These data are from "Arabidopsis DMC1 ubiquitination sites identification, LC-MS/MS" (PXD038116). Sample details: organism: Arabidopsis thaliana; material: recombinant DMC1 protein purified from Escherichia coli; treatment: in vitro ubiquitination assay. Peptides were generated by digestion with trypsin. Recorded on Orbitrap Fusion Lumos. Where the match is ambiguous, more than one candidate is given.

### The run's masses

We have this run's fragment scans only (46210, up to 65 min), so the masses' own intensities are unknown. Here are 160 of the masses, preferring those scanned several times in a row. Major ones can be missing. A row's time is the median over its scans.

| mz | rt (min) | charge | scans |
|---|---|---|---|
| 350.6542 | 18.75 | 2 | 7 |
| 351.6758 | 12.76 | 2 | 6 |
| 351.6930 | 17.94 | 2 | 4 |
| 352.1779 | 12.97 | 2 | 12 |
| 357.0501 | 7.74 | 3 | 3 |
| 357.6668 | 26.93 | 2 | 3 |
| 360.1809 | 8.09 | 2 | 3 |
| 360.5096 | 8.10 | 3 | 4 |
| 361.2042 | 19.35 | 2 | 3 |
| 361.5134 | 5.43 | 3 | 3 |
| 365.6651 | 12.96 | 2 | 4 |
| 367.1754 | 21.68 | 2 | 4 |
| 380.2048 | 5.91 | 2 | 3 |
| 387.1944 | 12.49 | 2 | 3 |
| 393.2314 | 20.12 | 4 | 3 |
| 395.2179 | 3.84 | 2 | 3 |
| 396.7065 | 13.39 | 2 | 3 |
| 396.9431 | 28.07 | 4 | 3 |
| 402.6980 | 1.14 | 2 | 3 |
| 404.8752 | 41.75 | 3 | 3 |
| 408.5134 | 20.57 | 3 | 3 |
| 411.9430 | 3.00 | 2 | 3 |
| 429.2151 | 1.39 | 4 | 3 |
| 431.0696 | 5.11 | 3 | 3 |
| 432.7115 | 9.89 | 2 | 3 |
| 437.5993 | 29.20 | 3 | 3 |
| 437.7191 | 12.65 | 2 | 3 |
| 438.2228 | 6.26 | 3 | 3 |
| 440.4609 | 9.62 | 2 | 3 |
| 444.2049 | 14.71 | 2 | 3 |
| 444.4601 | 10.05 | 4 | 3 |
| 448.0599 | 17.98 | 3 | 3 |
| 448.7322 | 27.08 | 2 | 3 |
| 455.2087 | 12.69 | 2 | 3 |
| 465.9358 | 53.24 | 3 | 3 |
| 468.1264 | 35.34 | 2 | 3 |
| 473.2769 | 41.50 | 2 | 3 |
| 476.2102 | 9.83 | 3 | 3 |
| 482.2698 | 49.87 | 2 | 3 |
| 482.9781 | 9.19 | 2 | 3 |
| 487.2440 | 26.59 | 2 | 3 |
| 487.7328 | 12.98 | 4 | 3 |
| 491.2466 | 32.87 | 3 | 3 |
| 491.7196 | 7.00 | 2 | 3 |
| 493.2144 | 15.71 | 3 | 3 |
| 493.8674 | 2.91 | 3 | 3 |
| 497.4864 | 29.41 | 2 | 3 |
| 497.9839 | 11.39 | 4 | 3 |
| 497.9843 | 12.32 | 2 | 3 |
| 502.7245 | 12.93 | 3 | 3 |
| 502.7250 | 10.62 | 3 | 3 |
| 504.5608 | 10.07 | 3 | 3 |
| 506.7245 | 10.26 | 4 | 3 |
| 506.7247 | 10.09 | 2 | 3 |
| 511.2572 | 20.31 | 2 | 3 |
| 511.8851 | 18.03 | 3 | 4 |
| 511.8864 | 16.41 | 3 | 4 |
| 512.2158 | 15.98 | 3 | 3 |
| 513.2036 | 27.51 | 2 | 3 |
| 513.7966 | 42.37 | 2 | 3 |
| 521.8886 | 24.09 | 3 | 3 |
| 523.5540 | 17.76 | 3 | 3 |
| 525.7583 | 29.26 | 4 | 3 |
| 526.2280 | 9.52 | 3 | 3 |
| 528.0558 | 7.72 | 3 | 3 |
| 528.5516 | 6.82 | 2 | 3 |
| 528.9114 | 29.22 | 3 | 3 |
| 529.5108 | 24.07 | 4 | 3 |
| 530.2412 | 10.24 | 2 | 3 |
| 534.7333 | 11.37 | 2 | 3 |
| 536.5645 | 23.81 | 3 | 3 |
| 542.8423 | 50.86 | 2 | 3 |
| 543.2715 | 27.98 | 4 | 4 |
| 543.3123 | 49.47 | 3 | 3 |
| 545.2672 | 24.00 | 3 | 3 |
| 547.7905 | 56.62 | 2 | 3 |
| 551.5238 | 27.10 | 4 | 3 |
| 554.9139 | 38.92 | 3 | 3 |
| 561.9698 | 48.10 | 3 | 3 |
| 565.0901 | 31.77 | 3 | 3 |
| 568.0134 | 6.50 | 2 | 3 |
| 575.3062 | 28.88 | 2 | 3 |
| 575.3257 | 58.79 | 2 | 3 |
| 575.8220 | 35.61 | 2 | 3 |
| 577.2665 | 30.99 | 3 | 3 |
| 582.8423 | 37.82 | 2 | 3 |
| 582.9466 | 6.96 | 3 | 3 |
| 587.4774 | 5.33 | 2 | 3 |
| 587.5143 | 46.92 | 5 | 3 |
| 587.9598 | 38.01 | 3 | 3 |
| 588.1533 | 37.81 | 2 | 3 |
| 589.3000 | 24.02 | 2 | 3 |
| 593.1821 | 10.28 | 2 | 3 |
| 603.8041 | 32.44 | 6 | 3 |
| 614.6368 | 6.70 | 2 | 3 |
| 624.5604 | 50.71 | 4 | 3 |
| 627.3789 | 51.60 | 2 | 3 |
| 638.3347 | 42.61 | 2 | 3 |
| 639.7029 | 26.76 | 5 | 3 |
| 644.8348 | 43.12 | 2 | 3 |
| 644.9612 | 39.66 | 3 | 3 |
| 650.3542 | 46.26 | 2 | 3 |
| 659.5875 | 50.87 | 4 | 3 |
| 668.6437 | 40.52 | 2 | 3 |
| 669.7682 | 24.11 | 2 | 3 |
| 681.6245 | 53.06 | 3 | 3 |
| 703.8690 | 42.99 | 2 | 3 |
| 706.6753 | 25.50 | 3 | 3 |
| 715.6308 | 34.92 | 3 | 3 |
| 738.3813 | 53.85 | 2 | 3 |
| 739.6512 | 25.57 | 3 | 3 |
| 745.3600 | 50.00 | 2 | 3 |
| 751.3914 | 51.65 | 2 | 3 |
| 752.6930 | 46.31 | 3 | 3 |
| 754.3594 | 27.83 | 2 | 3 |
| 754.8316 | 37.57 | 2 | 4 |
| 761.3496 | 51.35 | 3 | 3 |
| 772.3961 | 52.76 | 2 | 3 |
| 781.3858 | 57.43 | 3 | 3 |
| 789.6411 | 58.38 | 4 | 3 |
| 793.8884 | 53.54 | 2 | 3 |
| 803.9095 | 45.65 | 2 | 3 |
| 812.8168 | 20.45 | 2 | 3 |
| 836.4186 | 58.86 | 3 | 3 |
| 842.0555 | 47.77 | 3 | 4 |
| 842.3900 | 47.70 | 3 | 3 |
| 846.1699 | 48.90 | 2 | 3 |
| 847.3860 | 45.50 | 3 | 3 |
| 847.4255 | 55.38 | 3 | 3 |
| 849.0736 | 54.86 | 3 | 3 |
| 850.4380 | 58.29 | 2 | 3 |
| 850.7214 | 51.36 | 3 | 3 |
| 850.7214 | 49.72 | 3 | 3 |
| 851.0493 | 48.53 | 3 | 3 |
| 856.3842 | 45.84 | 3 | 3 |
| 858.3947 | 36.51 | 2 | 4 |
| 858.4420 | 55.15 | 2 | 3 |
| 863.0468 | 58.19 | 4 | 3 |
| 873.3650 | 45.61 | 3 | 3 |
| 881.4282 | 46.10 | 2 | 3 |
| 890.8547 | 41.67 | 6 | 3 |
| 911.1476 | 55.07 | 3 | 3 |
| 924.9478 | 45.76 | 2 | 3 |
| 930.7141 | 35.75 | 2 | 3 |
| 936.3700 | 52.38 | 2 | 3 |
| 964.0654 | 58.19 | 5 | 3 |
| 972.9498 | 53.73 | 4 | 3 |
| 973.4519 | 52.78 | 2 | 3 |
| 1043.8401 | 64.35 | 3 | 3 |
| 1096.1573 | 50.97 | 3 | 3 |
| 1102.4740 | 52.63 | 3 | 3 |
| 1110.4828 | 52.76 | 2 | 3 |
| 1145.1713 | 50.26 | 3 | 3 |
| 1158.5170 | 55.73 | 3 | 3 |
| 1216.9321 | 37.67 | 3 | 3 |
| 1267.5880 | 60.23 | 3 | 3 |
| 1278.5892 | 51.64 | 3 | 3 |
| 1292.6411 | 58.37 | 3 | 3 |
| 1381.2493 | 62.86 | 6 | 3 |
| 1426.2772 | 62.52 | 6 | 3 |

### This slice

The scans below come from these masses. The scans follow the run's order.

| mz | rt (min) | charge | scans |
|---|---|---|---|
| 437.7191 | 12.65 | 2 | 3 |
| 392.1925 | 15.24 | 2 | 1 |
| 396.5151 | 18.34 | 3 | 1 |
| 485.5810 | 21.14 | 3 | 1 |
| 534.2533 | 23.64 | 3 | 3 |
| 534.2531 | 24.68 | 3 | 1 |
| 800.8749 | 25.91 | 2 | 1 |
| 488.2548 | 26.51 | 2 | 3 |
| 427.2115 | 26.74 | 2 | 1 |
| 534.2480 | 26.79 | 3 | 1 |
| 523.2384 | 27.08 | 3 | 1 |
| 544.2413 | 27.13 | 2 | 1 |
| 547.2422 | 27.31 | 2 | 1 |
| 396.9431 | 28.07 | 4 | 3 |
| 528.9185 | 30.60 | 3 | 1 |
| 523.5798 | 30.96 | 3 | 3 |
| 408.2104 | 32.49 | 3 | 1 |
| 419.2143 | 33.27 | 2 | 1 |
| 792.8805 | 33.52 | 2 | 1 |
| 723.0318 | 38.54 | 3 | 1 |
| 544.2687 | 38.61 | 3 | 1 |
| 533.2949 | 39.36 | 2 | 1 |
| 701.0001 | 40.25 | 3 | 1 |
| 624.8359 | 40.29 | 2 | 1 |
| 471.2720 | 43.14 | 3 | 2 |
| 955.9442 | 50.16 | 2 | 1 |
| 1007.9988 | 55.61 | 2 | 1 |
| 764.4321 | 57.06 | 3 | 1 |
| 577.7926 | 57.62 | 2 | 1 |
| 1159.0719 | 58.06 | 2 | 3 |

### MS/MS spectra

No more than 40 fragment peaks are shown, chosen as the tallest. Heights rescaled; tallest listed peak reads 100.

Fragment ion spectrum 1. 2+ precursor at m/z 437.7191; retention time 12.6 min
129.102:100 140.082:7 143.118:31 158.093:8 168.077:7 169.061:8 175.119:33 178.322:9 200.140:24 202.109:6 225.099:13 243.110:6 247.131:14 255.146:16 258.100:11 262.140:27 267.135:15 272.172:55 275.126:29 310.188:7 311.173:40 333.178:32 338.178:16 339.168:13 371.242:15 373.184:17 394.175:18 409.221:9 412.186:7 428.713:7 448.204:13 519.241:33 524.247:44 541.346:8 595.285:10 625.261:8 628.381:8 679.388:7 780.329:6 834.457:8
Ranked matches:
- QGGIADAKD	99%
Fragment annotation:
158.093 → a2
168.077 → b2-H2O
169.061 → b2-NH3
225.099 → b3-H2O
243.110 → b3
262.140 → y2
333.178 → y3
339.168 → b4-NH3
409.221 → b5-H2O
428.713 → parent-H2O++
448.204 → y4
519.241 → y5
524.247 → b6-H2O
595.285 → b7-H2O

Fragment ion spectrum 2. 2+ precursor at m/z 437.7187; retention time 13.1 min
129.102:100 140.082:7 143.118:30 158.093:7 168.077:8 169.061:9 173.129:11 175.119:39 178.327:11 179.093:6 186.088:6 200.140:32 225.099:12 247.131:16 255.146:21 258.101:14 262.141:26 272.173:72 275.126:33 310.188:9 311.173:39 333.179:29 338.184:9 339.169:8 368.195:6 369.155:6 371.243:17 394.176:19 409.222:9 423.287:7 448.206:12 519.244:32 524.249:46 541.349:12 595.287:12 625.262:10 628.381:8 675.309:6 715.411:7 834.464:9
The same precursor as scan 1. The peaks in common include scan 1's y2, y3, y4 and y5.
Ranked matches:
- QGGIADAKD	99%
Fragment annotation:
158.093 → a2
168.077 → b2-H2O
169.061 → b2-NH3
186.088 → b2
225.099 → b3-H2O
262.141 → y2
333.179 → y3
338.184 → b4-H2O
339.169 → b4-NH3
409.222 → b5-H2O
448.206 → y4
519.244 → y5
524.249 → b6-H2O
595.287 → b7-H2O

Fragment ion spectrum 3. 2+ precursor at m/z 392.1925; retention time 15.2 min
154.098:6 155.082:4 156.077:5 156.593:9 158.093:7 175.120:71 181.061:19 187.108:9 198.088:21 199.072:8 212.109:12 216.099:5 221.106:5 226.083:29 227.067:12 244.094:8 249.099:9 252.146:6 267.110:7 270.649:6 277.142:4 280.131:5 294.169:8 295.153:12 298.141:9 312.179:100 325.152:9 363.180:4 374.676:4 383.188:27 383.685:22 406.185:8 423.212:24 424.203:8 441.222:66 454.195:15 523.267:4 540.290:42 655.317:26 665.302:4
Ranked matches: none found

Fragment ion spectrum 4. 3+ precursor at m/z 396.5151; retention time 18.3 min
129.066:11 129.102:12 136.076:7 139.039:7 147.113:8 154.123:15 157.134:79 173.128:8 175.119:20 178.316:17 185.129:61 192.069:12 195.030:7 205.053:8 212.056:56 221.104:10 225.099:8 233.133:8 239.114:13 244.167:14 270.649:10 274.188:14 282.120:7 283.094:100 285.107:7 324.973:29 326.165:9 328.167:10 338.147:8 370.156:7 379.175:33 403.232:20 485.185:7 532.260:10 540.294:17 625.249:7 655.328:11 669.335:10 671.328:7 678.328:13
Ranked matches:
- QQMMEHEVR	99%
Fragment annotation:
175.119 → y1
239.114 → b2-H2O
270.649 → y4++
274.188 → y2
326.165 → y5-H2O++
370.156 → b3-H2O
403.232 → y3
540.294 → y4
669.335 → y5

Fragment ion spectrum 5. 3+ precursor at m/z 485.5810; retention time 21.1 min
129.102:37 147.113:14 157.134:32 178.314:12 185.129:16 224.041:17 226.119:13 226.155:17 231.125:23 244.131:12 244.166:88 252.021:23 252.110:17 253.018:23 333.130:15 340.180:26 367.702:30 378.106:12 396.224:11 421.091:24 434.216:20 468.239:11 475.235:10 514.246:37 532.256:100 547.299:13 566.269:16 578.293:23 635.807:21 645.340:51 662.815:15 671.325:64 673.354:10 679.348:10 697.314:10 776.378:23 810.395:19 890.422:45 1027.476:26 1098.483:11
Ranked matches:
- IADKHNMLGGC(+71.04)PK	99%
Fragment annotation:
129.102 → y1-H2O
147.113 → y1
157.134 → a2
185.129 → b2
226.155 → y2-H2O
244.131 → int(DK)
244.166 → y2
252.110 → int(HN)
340.180 → b6++
475.235 → y4
514.246 → y9++
532.256 → y5
547.299 → b5-H2O
578.293 → y10++
635.807 → y11++
645.340 → y6
662.815 → y12-NH3++
671.325 → y12++
679.348 → b6
776.378 → y7
810.395 → b7
890.422 → y8
1027.476 → y9

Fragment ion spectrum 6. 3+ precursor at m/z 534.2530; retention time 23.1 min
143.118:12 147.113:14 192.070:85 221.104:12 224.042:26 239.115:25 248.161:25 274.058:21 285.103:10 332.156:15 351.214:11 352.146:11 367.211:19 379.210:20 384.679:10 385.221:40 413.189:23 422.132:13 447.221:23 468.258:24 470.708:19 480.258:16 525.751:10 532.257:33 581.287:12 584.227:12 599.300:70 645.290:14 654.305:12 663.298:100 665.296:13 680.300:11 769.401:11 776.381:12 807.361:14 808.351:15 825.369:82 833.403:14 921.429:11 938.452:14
Ranked matches:
- AGIHTC(+71.04)NGLMM(+15.99)HTK	98%
Fragment annotation:
147.113 → y1
221.104 → int(HT-H2O)
239.115 → int(HT)
248.161 → y2
285.103 → int(M(+15.99)H)
332.156 → y5++
351.214 → a4
367.211 → y3-H2O
379.210 → b4
384.679 → b7++
385.221 → y3
413.189 → b8++
468.258 → y4-CH4SO
480.258 → b5
532.257 → y4
599.300 → y5-CH4SO
645.290 → y5-H2O
654.305 → b6
663.298 → y5
680.300 → y11++
769.401 → y7-CH4SO
776.381 → y6
807.361 → b8-H2O
825.369 → b8
833.403 → y7
921.429 → b9-NH3
938.452 → b9

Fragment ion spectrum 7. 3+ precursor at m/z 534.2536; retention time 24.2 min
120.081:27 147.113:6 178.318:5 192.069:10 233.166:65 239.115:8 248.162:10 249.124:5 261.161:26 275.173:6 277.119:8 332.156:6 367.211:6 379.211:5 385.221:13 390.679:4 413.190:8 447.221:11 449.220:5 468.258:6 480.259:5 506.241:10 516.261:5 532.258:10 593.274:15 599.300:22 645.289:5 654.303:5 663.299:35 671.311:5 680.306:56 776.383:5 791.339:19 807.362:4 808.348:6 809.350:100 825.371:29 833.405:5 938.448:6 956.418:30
Same precursor as scan 6. Shared peaks include scan 6's y2, y3, y4, y5, y5++, y6, y7 and y11++.
Ranked matches:
- AGIHTC(+71.04)NGLMM(+15.99)HTK	70%
- AGIHTC(+71.04)NGLM(+15.99)MHTK	25%
The doubt is over which residue is modified.
Fragment annotation (top candidate):
147.113 → y1
248.162 → y2
332.156 → y5++
367.211 → y3-H2O
379.211 → b4
385.221 → y3
413.190 → b8++
468.258 → y4-CH4SO
480.259 → b5
532.258 → y4
599.300 → y5-CH4SO
645.289 → y5-H2O
654.303 → b6
663.299 → y5
680.306 → y11++
776.383 → y6
807.362 → b8-H2O
808.348 → b8-NH3
825.371 → b8
833.405 → y7
938.448 → b9

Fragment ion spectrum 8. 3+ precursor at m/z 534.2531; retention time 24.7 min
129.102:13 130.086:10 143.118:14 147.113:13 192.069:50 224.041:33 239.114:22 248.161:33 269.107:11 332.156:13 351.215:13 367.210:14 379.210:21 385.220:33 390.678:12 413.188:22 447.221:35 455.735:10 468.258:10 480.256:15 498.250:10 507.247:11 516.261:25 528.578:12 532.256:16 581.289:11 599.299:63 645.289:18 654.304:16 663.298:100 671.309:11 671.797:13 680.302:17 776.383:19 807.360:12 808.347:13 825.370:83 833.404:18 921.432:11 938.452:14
The same precursor as scan 6, but 2 min later. Shared peaks include scan 6's y2, y3, y4, y5, y5++, y6, y7 and y11++.
Ranked matches:
- AGIHTC(+71.04)NGLMM(+15.99)HTK	60%
- AGIHTC(+71.04)NGLM(+15.99)MHTK	40%
The doubt is over which residue is modified.
Fragment annotation (top candidate):
129.102 → y1-H2O
130.086 → y1-NH3
147.113 → y1
239.114 → int(HT)
248.161 → y2
332.156 → y5++
351.215 → a4
367.210 → y3-H2O
379.210 → b4
385.220 → y3
413.188 → b8++
468.258 → y4-CH4SO
480.256 → b5
528.578 → parent-NH3+++
532.256 → y4
599.299 → y5-CH4SO
645.289 → y5-H2O
654.304 → b6
663.298 → y5
671.797 → y11-NH3++
680.302 → y11++
776.383 → y6
807.360 → b8-H2O
808.347 → b8-NH3
825.370 → b8
833.404 → y7
921.432 → b9-NH3
938.452 → b9

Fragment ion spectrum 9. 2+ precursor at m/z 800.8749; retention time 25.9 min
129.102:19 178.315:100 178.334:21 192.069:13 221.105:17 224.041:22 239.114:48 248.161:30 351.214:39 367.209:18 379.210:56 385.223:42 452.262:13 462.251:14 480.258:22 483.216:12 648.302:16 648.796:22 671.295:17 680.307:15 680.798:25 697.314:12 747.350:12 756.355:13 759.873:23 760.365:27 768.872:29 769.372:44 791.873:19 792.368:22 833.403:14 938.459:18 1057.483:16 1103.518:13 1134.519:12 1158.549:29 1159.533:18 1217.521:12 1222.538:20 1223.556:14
Same neutral mass as scan 6, in a different charge state, but 3 min later. The peaks in common include that scan's b4, b5, b9, y2, y3, y7 and y11++.
Ranked matches:
- AGIHTC(+71.04)NGLMM(+15.99)HTK	60%
- AGIHTC(+71.04)NGLM(+15.99)MHTK	40%
The doubt is over which residue is modified.
Fragment annotation (top candidate):
129.102 → y1-H2O
248.161 → y2
351.214 → a4
367.209 → y3-H2O
379.210 → b4
385.223 → y3
452.262 → a5
462.251 → b5-H2O
480.258 → b5
648.302 → y11-CH4SO++
671.295 → y11-H2O++
680.307 → y11++
756.355 → y13-H2O++
768.872 → parent-CH4SO++
769.372 → parent-CH4SO++ M+1
791.873 → parent-H2O++
792.368 → parent-NH3++
833.403 → y7
938.459 → b9
1158.549 → y10-CH4SO
1222.538 → y10

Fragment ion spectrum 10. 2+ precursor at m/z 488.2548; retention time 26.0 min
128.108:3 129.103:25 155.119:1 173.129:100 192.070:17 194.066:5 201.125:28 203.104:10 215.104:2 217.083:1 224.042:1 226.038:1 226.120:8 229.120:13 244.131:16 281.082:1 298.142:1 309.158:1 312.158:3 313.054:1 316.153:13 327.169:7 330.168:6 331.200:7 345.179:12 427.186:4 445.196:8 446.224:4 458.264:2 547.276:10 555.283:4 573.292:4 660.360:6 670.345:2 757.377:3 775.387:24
Ranked matches:
- TVDLTDKPS	99%
Fragment annotation:
173.129 → a2
201.125 → b2
203.104 → y2
215.104 → y4-NH3++
217.083 → int(TD)
229.120 → int(DL)
244.131 → int(DK)
298.142 → b3-H2O
312.158 → int(DLT-H2O)
316.153 → b3
327.169 → int(TDK-H2O)
330.168 → int(DLT)
331.200 → y3
345.179 → int(TDK)
445.196 → int(DLTD)
446.224 → y4
458.264 → int(LTDK)
547.276 → y5
660.360 → y6
757.377 → y7-H2O
775.387 → y7

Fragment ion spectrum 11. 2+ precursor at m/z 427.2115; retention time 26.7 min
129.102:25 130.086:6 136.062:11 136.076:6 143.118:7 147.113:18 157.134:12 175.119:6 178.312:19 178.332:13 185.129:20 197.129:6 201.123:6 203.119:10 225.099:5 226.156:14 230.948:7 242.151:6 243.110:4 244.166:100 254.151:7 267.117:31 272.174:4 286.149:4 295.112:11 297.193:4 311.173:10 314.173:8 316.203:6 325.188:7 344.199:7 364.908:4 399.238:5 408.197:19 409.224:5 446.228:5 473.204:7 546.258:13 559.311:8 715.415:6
Ranked matches:
- M(+15.99)FISDPK	95%
Fragment annotation:
129.102 → y1-H2O
130.086 → y1-NH3
147.113 → y1
201.123 → int(IS)
226.156 → y2-H2O
244.166 → y2
267.117 → a2
295.112 → b2
344.199 → b3-CH4SO
408.197 → b3
446.228 → y4
546.258 → b5-CH4SO
559.311 → y5

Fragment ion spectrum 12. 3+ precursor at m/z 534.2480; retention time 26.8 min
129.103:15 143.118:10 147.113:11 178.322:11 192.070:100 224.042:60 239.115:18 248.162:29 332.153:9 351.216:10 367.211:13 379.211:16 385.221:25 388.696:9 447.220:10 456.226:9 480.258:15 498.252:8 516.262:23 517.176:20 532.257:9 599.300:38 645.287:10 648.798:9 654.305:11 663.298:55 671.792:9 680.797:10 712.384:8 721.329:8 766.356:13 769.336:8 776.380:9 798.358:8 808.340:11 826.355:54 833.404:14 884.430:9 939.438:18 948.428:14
Same precursor as scan 6, but 4 min later. A modification may sit on another residue here, which would move the fragments between the two sites. Recurring here: scan 6's b6, y1, y2, y3, y5, y5++, y6 and y7.
Ranked matches:
- AGIHTC(+71.04)NGLM(+15.99)MHTK	50%
- AGIHTC(+71.04)NGLMM(+15.99)HTK	40%
The doubt is over which residue is modified.
Fragment annotation (top candidate):
129.103 → y1-H2O
147.113 → y1
248.162 → y2
332.153 → y5++
351.216 → a4
367.211 → y3-H2O
379.211 → b4
385.221 → y3
388.696 → y6++
480.258 → b5
498.252 → y4-H2O
516.262 → y4
599.300 → y5-CH4SO
645.287 → y5-H2O
654.305 → b6
663.298 → y5
671.792 → y11-NH3++
712.384 → y6-CH4SO
776.380 → y6
808.340 → b8-NH3
833.404 → y7

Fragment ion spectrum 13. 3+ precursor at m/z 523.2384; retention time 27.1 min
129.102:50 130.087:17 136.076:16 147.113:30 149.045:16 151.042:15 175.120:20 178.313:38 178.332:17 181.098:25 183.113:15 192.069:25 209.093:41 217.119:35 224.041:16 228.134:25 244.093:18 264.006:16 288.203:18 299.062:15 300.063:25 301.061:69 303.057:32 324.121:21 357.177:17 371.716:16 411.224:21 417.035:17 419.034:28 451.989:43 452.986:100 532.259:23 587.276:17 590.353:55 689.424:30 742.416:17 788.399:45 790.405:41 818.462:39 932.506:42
Ranked matches:
- (-17.03)-QPDAM(+15.99)THPDGMQIK	90%
Fragment annotation:
129.102 → y1-H2O
130.087 → y1-NH3
147.113 → y1
181.098 → a2
209.093 → b2
324.121 → b3
587.276 → y10++
788.399 → y7

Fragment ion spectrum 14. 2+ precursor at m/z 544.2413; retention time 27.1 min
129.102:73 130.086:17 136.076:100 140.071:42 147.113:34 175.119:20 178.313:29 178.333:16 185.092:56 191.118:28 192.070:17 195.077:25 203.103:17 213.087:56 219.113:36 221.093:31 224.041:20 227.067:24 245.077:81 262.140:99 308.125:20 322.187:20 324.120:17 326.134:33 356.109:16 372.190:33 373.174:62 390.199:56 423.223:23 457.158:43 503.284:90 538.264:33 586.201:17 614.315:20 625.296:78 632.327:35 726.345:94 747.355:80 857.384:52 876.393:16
Ranked matches:
- ETMTSSEFR	99%
Fragment annotation:
175.119 → y1
203.103 → a2
213.087 → b2-H2O
322.187 → y2
538.264 → y4
625.296 → y5
726.345 → y6
857.384 → y7

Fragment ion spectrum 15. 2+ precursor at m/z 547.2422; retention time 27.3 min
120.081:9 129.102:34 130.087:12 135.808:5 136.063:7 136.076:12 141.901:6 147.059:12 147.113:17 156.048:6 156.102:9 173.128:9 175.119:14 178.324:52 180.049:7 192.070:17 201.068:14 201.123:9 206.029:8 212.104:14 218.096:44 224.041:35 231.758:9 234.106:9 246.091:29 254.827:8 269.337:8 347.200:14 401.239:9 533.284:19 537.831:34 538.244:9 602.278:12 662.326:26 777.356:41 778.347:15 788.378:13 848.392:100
Ranked matches:
- AC(+71.04)ADEWTAR	99%
Fragment annotation:
175.119 → y1
218.096 → a2
246.091 → b2
347.200 → y3
533.284 → y4
662.326 → y5
777.356 → y6
848.392 → y7

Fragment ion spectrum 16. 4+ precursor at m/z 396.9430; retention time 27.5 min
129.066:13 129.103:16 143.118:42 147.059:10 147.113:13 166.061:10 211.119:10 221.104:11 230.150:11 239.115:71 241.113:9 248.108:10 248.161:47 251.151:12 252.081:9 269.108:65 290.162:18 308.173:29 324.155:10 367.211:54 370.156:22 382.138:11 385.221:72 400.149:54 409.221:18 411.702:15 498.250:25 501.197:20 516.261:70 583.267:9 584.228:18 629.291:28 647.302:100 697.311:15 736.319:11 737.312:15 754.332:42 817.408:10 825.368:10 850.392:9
Against scan 6, the neutral mass is about 15.99 Da lighter. Recurring here: that scan's b8, y1, y2 and y3. Shifted by that mass, divided by the ion's charge: scan 6's y4 to 516.261, y5 to 647.302, y5++ to 324.155, y7 to 817.408.
Ranked matches:
- AGIHTC(+71.04)NGLMMHTK	99%
Fragment annotation:
129.066 → b2
129.103 → y1-H2O
147.113 → y1
211.119 → int(HT-CO)
221.104 → int(HT-H2O)
230.150 → y2-H2O
239.115 → int(HT)
241.113 → int(MH-CO)
248.161 → y2
251.151 → int(IH)
269.108 → int(MH)
308.173 → int(GIH)
324.155 → y5++
367.211 → y3-H2O
370.156 → int(MHT)
385.221 → y3
400.149 → int(MMH)
409.221 → int(GIHT)
498.250 → y4-H2O
501.197 → int(MMHT)
516.261 → y4
629.291 → y5-H2O
647.302 → y5
817.408 → y7
825.368 → b8

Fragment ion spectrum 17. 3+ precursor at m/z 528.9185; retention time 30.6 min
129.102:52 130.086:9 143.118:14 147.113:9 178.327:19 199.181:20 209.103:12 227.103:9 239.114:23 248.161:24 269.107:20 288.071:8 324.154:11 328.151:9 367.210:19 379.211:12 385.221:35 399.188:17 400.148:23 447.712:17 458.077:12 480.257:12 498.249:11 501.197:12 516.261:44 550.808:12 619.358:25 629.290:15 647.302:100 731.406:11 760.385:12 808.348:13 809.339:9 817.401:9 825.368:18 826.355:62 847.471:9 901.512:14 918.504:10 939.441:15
Same neutral mass as scan 16, at another charge, but 3 min later. Recurring here: that scan's b8, y1, y2, y3, y4, y5, y5++ and y7.
Ranked matches:
- AGIHTC(+71.04)NGLMMHTK	90%
Fragment annotation:
129.102 → y1-H2O
130.086 → y1-NH3
147.113 → y1
239.114 → int(HT)
248.161 → y2
269.107 → int(MH)
324.154 → y5++
367.210 → y3-H2O
379.211 → b4
385.221 → y3
400.148 → int(MMH)
480.257 → b5
498.249 → y4-H2O
501.197 → int(MMHT)
516.261 → y4
629.290 → y5-H2O
647.302 → y5
760.385 → y6
808.348 → b8-NH3
817.401 → y7
825.368 → b8

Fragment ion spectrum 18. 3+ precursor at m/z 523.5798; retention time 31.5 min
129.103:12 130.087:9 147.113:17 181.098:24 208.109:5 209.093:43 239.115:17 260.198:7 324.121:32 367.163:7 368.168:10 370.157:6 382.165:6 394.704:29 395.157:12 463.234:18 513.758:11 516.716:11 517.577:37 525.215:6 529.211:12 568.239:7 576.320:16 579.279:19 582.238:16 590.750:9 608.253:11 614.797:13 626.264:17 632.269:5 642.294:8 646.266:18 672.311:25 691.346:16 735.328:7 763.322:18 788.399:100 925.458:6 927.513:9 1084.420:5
Ranked matches:
- QPDAMTHPDGMQIK	99%
Fragment annotation:
129.103 → y1-H2O
130.087 → y1-NH3
147.113 → y1
208.109 → b2-H2O
209.093 → b2-NH3
239.115 → int(TH)
260.198 → y2
324.121 → b3-NH3
370.157 → int(MTH)
382.165 → b7-H2O++
394.704 → y7++
395.157 → b4-NH3
463.234 → y8++
513.758 → y9++
516.716 → b10-H2O++
517.577 → parent-H2O+++
525.215 → b5-H2O
529.211 → int(PDGMQ)
576.320 → y5
579.279 → y10++
582.238 → b11-H2O++
614.797 → y11++
626.264 → b6-H2O
642.294 → int(PDGMQI)
646.266 → b12-H2O++
672.311 → y12++
691.346 → y6
763.322 → b7-H2O
788.399 → y7
925.458 → y8

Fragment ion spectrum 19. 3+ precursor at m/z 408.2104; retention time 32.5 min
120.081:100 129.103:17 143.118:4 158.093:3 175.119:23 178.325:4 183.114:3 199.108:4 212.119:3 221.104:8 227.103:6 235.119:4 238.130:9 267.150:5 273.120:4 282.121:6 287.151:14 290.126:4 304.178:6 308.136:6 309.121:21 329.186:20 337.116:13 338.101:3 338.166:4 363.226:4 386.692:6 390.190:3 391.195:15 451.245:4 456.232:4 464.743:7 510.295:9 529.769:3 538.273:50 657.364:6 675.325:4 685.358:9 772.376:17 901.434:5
Ranked matches:
- FFRPHFTDR	99%
Fragment annotation:
120.081 → F immonium
158.093 → y1-NH3
175.119 → y1
235.119 → int(PH)
267.150 → a2
273.120 → y2-NH3
304.178 → int(FR)
338.166 → y5++
386.692 → y6++
391.195 → y3
451.245 → b3
456.232 → y7-NH3++
464.743 → y7++
529.769 → y8-NH3++
657.364 → a5
675.325 → y5
685.358 → b5
772.376 → y6

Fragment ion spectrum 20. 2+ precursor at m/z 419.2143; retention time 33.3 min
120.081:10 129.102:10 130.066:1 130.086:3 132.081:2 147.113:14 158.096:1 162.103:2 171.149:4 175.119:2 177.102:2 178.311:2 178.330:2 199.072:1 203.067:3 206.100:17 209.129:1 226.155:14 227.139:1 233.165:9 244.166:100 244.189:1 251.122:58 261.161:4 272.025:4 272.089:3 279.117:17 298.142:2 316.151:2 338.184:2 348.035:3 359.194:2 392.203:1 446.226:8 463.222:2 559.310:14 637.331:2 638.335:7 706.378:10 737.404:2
Compared with scan 11, this peptide measures about 15.99 Da lighter. The peaks in common include that scan's y1, y2, y4 and y5. Shifted by that mass: scan 11's b2 to 279.117, b3 to 392.203.
Ranked matches:
- MFISDPK	99%
Fragment annotation:
120.081 → F immonium
129.102 → y1-H2O
130.086 → y1-NH3
147.113 → y1
203.067 → int(SD)
226.155 → y2-H2O
227.139 → y2-NH3
233.165 → int(FI-CO)
244.166 → y2
251.122 → a2
261.161 → int(FI)
279.117 → b2
298.142 → int(ISD-H2O)
316.151 → int(ISD)
359.194 → y3
392.203 → b3
446.226 → y4
463.222 → int(FISD)
559.310 → y5
706.378 → y6

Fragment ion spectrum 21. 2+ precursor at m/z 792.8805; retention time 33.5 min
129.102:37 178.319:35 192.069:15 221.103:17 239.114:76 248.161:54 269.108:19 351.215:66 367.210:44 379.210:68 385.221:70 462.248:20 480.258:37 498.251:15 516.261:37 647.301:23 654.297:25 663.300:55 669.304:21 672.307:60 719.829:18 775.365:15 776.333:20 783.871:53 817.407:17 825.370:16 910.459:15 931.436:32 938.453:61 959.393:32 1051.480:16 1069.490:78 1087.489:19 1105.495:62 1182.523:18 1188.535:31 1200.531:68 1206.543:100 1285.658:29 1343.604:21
Same neutral mass as scan 16, in a different charge state, but 6 min later. Shared peaks include that scan's b8, y2, y3, y4, y5 and y7.
Ranked matches:
- AGIHTC(+71.04)NGLMMHTK	99%
Fragment annotation:
129.102 → y1-H2O
221.103 → int(HT-H2O)
239.114 → int(HT)
248.161 → y2
269.108 → int(MH)
351.215 → a4
367.210 → y3-H2O
379.210 → b4
385.221 → y3
462.248 → b5-H2O
480.258 → b5
498.251 → y4-H2O
516.261 → y4
647.301 → y5
654.297 → b6
663.300 → y11-H2O++
669.304 → b12++
672.307 → y11++
719.829 → b13++
783.871 → parent-H2O++
817.407 → y7
825.370 → b8
910.459 → a9
938.453 → b9
1051.480 → b10-H2O
1069.490 → b10
1087.489 → y9-H2O
1105.495 → y9
1182.523 → b11-H2O
1188.535 → y10-H2O
1200.531 → b11
1206.543 → y10
1343.604 → y11

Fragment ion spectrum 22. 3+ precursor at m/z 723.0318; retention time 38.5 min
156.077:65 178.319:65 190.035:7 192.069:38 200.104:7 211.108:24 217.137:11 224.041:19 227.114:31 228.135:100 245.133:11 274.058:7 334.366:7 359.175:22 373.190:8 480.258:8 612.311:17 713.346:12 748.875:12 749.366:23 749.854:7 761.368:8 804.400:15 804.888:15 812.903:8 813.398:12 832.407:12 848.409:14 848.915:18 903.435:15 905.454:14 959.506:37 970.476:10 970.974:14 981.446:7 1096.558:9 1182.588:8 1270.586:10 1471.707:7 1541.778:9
Ranked matches:
- VQMLAQAAEEHPLHGGTGIAH	99%
Fragment annotation:
156.077 → y1
200.104 → int(AQ)
211.108 → b2-NH3
217.137 → int(ML-CO)
227.114 → y2
228.135 → b2
245.133 → int(ML)
359.175 → b3
373.190 → int(QML)
480.258 → y10++
612.311 → y7
713.346 → y14++
749.366 → y8
812.903 → y16++
813.398 → y16++ M+1
848.409 → y17++
848.915 → y17++ M+1
959.506 → y10
970.476 → y19++
970.974 → y19++ M+1
1096.558 → y11

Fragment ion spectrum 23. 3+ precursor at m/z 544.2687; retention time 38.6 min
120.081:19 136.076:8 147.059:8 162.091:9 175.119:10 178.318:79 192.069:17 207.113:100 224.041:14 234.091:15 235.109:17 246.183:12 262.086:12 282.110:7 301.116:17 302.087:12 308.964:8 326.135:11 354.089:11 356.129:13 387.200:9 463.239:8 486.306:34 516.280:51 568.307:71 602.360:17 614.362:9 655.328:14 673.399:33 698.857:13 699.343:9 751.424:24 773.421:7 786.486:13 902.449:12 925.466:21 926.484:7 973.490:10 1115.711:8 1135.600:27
Ranked matches:
- SFSC(+71.04)PLC(+71.04)HQPLTR	99%
Fragment annotation:
120.081 → F immonium
175.119 → y1
207.113 → a2
234.091 → int(SC(+71.04)-CO)
235.109 → b2
262.086 → int(SC(+71.04))
463.239 → y7++
486.306 → y4
568.307 → y9++
614.362 → y5
655.328 → y10++
698.857 → y11++
751.424 → y6
925.466 → y7
1135.600 → y9

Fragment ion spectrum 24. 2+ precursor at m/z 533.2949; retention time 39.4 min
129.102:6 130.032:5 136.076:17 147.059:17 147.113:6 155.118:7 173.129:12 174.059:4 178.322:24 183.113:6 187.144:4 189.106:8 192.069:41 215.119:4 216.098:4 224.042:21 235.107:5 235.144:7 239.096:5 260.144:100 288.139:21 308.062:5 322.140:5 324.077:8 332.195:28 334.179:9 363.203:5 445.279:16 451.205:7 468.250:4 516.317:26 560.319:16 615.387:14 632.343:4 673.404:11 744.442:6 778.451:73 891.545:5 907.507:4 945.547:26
Ranked matches:
- C(+71.04)IYVAIGQK	99%
Fragment annotation:
129.102 → y1-H2O
136.076 → Y immonium
147.059 → a1
147.113 → y1
260.144 → a2
288.139 → b2
332.195 → y3
334.179 → int(YVA)
445.279 → y4
451.205 → b3
516.317 → y5
615.387 → y6
778.451 → y7
Another precursor seems to contribute: SAYALGASLGR/2 at m/z 533.29, with b3 322.140, y6 560.319, y7 673.404, y8 744.442, y9 907.507

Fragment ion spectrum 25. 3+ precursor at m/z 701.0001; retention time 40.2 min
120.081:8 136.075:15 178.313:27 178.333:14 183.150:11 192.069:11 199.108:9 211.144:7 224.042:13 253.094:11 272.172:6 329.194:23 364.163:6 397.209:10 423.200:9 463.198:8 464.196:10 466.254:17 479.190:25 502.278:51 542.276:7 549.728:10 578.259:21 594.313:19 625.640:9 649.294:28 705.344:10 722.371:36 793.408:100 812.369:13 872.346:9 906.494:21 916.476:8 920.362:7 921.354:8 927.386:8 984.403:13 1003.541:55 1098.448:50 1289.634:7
Ranked matches:
- PEHDVAYDGNPLAQQHGPR	99%
Fragment annotation:
136.075 → Y immonium
183.150 → int(PL-CO)
199.108 → a2
211.144 → int(PL)
253.094 → int(HD)
272.172 → y2
329.194 → y3
364.163 → b3
397.209 → y7++
423.200 → int(HDVA)
464.196 → b8++
466.254 → y4
479.190 → b4
502.278 → y9++
549.728 → b10++
578.259 → b5
594.313 → y5
625.640 → y17+++
649.294 → b6
705.344 → y6-NH3
722.371 → y6
793.408 → y7
812.369 → b7
906.494 → y8
927.386 → b8
984.403 → b9
1003.541 → y9
1098.448 → b10
1289.634 → y12

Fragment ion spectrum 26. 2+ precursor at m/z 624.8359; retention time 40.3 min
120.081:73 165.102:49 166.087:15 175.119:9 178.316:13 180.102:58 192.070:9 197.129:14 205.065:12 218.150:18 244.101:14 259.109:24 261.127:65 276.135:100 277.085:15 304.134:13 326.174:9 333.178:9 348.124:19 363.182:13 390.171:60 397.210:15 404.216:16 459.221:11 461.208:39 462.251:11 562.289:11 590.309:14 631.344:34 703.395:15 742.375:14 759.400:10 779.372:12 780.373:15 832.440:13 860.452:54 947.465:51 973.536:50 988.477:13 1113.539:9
Ranked matches:
- FQITQGGIADAK	99%
Fragment annotation:
120.081 → F immonium
218.150 → y2
259.109 → b2-NH3
276.135 → b2
333.178 → y3
404.216 → y4
631.344 → y7
742.375 → y8-NH3
759.400 → y8
860.452 → y9
973.536 → y10

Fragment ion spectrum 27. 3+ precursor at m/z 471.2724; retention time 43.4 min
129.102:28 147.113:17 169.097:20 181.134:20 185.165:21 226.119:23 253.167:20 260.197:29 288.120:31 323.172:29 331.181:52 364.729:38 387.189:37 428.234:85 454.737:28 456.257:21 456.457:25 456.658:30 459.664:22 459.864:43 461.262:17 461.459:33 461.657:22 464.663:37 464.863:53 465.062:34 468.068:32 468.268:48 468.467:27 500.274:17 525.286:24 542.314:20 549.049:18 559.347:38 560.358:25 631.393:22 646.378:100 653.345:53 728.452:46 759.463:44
Ranked matches:
- KMAPPQISAEVLK	99%
Fragment annotation:
129.102 → y1-H2O
147.113 → y1
260.197 → y2
288.120 → int(SAE)
323.172 → int(PPQ)
331.181 → b3
387.189 → int(SAEV)
428.234 → b4
525.286 → b5
559.347 → y5
646.378 → y6
653.345 → b6
759.463 → y7

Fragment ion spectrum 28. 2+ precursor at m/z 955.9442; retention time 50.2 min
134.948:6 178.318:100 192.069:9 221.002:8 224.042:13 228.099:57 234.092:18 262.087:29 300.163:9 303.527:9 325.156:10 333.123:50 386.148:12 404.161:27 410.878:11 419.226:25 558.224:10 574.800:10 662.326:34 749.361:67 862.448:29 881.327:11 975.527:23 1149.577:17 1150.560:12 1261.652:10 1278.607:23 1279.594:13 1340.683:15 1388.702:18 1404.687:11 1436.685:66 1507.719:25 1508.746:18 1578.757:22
Ranked matches:
- SC(+71.04)AAAGTEC(+71.04)LISGWGNTK	99%
Fragment annotation:
234.092 → a2
262.087 → b2
333.123 → b3
386.148 → b4-H2O
404.161 → b4
419.226 → y4
662.326 → y6
749.361 → y7
862.448 → y8
975.527 → y9
1149.577 → y10
1278.607 → y11
1436.685 → y13
1507.719 → y14
1578.757 → y15

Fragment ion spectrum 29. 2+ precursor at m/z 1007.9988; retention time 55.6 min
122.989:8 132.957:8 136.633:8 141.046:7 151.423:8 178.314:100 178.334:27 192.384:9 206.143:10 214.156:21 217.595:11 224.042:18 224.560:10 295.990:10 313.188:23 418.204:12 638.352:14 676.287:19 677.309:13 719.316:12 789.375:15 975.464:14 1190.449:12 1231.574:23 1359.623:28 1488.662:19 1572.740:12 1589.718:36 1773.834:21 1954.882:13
Ranked matches:
- QIALTEQGAQWLEENRE	99%
Fragment annotation:
214.156 → a2
313.188 → b3
418.204 → y3
638.352 → b6-H2O
676.287 → y5
789.375 → y6
975.464 → y7
1231.574 → y10
1359.623 → y11
1488.662 → y12
1589.718 → y13
1773.834 → y15

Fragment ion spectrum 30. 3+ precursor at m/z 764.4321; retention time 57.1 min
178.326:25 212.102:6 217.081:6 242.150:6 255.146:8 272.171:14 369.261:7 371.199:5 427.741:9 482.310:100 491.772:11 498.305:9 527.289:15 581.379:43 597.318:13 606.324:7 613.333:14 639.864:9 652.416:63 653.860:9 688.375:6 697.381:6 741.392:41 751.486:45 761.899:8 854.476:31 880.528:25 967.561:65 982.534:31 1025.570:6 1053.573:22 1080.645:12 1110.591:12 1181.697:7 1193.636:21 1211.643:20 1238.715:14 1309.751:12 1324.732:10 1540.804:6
Ranked matches:
- RVIEDQLQAGTLSEVAVPLPR	99%
Fragment annotation:
217.081 → int(SE)
242.150 → int(QL)
255.146 → y2-NH3
272.171 → y2
369.261 → b3
371.199 → b6++
427.741 → b7++
482.310 → y4
491.772 → b8++
498.305 → b4
527.289 → b9++
581.379 → y5
597.318 → b11-H2O++
606.324 → b11++
613.333 → b5
652.416 → y6
653.860 → b12-H2O++
697.381 → b13-H2O++
741.392 → b6
751.486 → y7
761.899 → b14-H2O++
854.476 → b7
880.528 → y8
967.561 → y9
982.534 → b8
1053.573 → b9
1080.645 → y10
1110.591 → b10
1181.697 → y11
1193.636 → b11-H2O
1211.643 → b11
1238.715 → y12
1309.751 → y13
1324.732 → b12
1540.804 → b14

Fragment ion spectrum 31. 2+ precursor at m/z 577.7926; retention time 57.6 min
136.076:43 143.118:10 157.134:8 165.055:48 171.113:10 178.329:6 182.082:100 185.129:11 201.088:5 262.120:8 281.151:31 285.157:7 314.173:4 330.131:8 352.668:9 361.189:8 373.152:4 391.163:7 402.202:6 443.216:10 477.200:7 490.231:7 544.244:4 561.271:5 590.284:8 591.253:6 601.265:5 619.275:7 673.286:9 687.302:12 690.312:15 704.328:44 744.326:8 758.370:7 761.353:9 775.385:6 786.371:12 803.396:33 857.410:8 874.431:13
Ranked matches:
- IAEEFNVAVY	99%
Fragment annotation:
136.076 → Y immonium
143.118 → int(VA-CO)
157.134 → a2
171.113 → int(VA)
182.082 → y1
185.129 → b2
201.088 → int(AE)
262.120 → int(FN)
281.151 → y2
285.157 → int(NVA)
314.173 → b3
330.131 → int(AEE)
361.189 → int(FNV)
373.152 → int(EFN-H2O)
391.163 → int(EFN)
443.216 → b4
477.200 → int(AEEF)
490.231 → int(EFNV)
590.284 → b5
687.302 → b6-NH3
704.328 → b6
786.371 → b7-NH3
803.396 → b7
857.410 → b8-NH3
874.431 → b8

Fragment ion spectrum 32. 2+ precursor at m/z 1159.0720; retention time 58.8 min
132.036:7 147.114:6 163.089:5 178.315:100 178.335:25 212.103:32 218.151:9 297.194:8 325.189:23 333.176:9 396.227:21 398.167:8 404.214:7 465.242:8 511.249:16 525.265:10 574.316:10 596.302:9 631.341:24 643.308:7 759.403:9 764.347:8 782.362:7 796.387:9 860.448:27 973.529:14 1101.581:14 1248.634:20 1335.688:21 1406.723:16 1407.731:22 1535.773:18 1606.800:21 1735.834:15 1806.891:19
Relative to scan 26, this peptide measures about 1068.47 Da heavier. Recurring here: that scan's y2, y3, y4, y7, y8, y9 and y10.
Ranked matches:
- DAPNLAEAEASFQITQGGIADAK	99%
Fragment annotation:
147.114 → y1
212.103 → int(PN)
218.151 → y2
325.189 → int(PNL)
333.176 → y3
396.227 → int(APNL)
398.167 → b4
404.214 → y4
511.249 → b5
525.265 → int(PNLAE)
574.316 → y6
596.302 → int(PNLAEA)
631.341 → y7
759.403 → y8
764.347 → b8-H2O
782.362 → b8
860.448 → y9
973.529 → y10
1101.581 → y11
1248.634 → y12
1335.688 → y13
1406.723 → y14
1407.731 → y14 M+1
1535.773 → y15
1606.800 → y16
1735.834 → y17
1806.891 → y18

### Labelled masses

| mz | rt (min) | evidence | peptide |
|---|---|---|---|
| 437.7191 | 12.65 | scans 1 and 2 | QGGIADAKD |
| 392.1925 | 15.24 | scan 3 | not assigned |
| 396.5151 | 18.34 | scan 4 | QQMMEHEVR |
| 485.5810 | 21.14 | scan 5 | IADKHNMLGGC(+71.04)PK |
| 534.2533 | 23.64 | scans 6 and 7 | AGIHTC(+71.04)NGLMM(+15.99)HTK |
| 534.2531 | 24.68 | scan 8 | AGIHTC(+71.04)NGLMM(+15.99)HTK (site uncertain) |
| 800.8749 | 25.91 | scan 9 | AGIHTC(+71.04)NGLMM(+15.99)HTK (site uncertain) |
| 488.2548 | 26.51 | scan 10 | TVDLTDKPS |
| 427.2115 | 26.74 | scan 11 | M(+15.99)FISDPK |
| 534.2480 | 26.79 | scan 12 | AGIHTC(+71.04)NGLM(+15.99)MHTK (site uncertain) |
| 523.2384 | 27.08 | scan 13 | (-17.03)-QPDAM(+15.99)THPDGMQIK |
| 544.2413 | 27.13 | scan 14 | ETMTSSEFR |
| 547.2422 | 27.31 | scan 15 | AC(+71.04)ADEWTAR |
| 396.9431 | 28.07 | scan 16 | AGIHTC(+71.04)NGLMMHTK |
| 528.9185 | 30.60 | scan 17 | AGIHTC(+71.04)NGLMMHTK |
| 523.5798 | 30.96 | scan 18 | QPDAMTHPDGMQIK |
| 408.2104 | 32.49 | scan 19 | FFRPHFTDR |
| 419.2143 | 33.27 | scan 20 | MFISDPK |
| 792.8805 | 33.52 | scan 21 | AGIHTC(+71.04)NGLMMHTK |
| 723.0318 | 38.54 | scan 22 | VQMLAQAAEEHPLHGGTGIAH |
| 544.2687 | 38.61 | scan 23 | SFSC(+71.04)PLC(+71.04)HQPLTR |
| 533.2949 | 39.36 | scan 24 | C(+71.04)IYVAIGQK |
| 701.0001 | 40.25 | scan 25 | PEHDVAYDGNPLAQQHGPR |
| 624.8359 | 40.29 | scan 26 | FQITQGGIADAK |
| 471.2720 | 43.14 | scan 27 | KMAPPQISAEVLK |
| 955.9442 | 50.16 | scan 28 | SC(+71.04)AAAGTEC(+71.04)LISGWGNTK |
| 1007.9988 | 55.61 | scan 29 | QIALTEQGAQWLEENRE |
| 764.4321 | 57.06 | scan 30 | RVIEDQLQAGTLSEVAVPLPR |
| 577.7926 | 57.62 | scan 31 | IAEEFNVAVY |
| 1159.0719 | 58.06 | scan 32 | DAPNLAEAEASFQITQGGIADAK |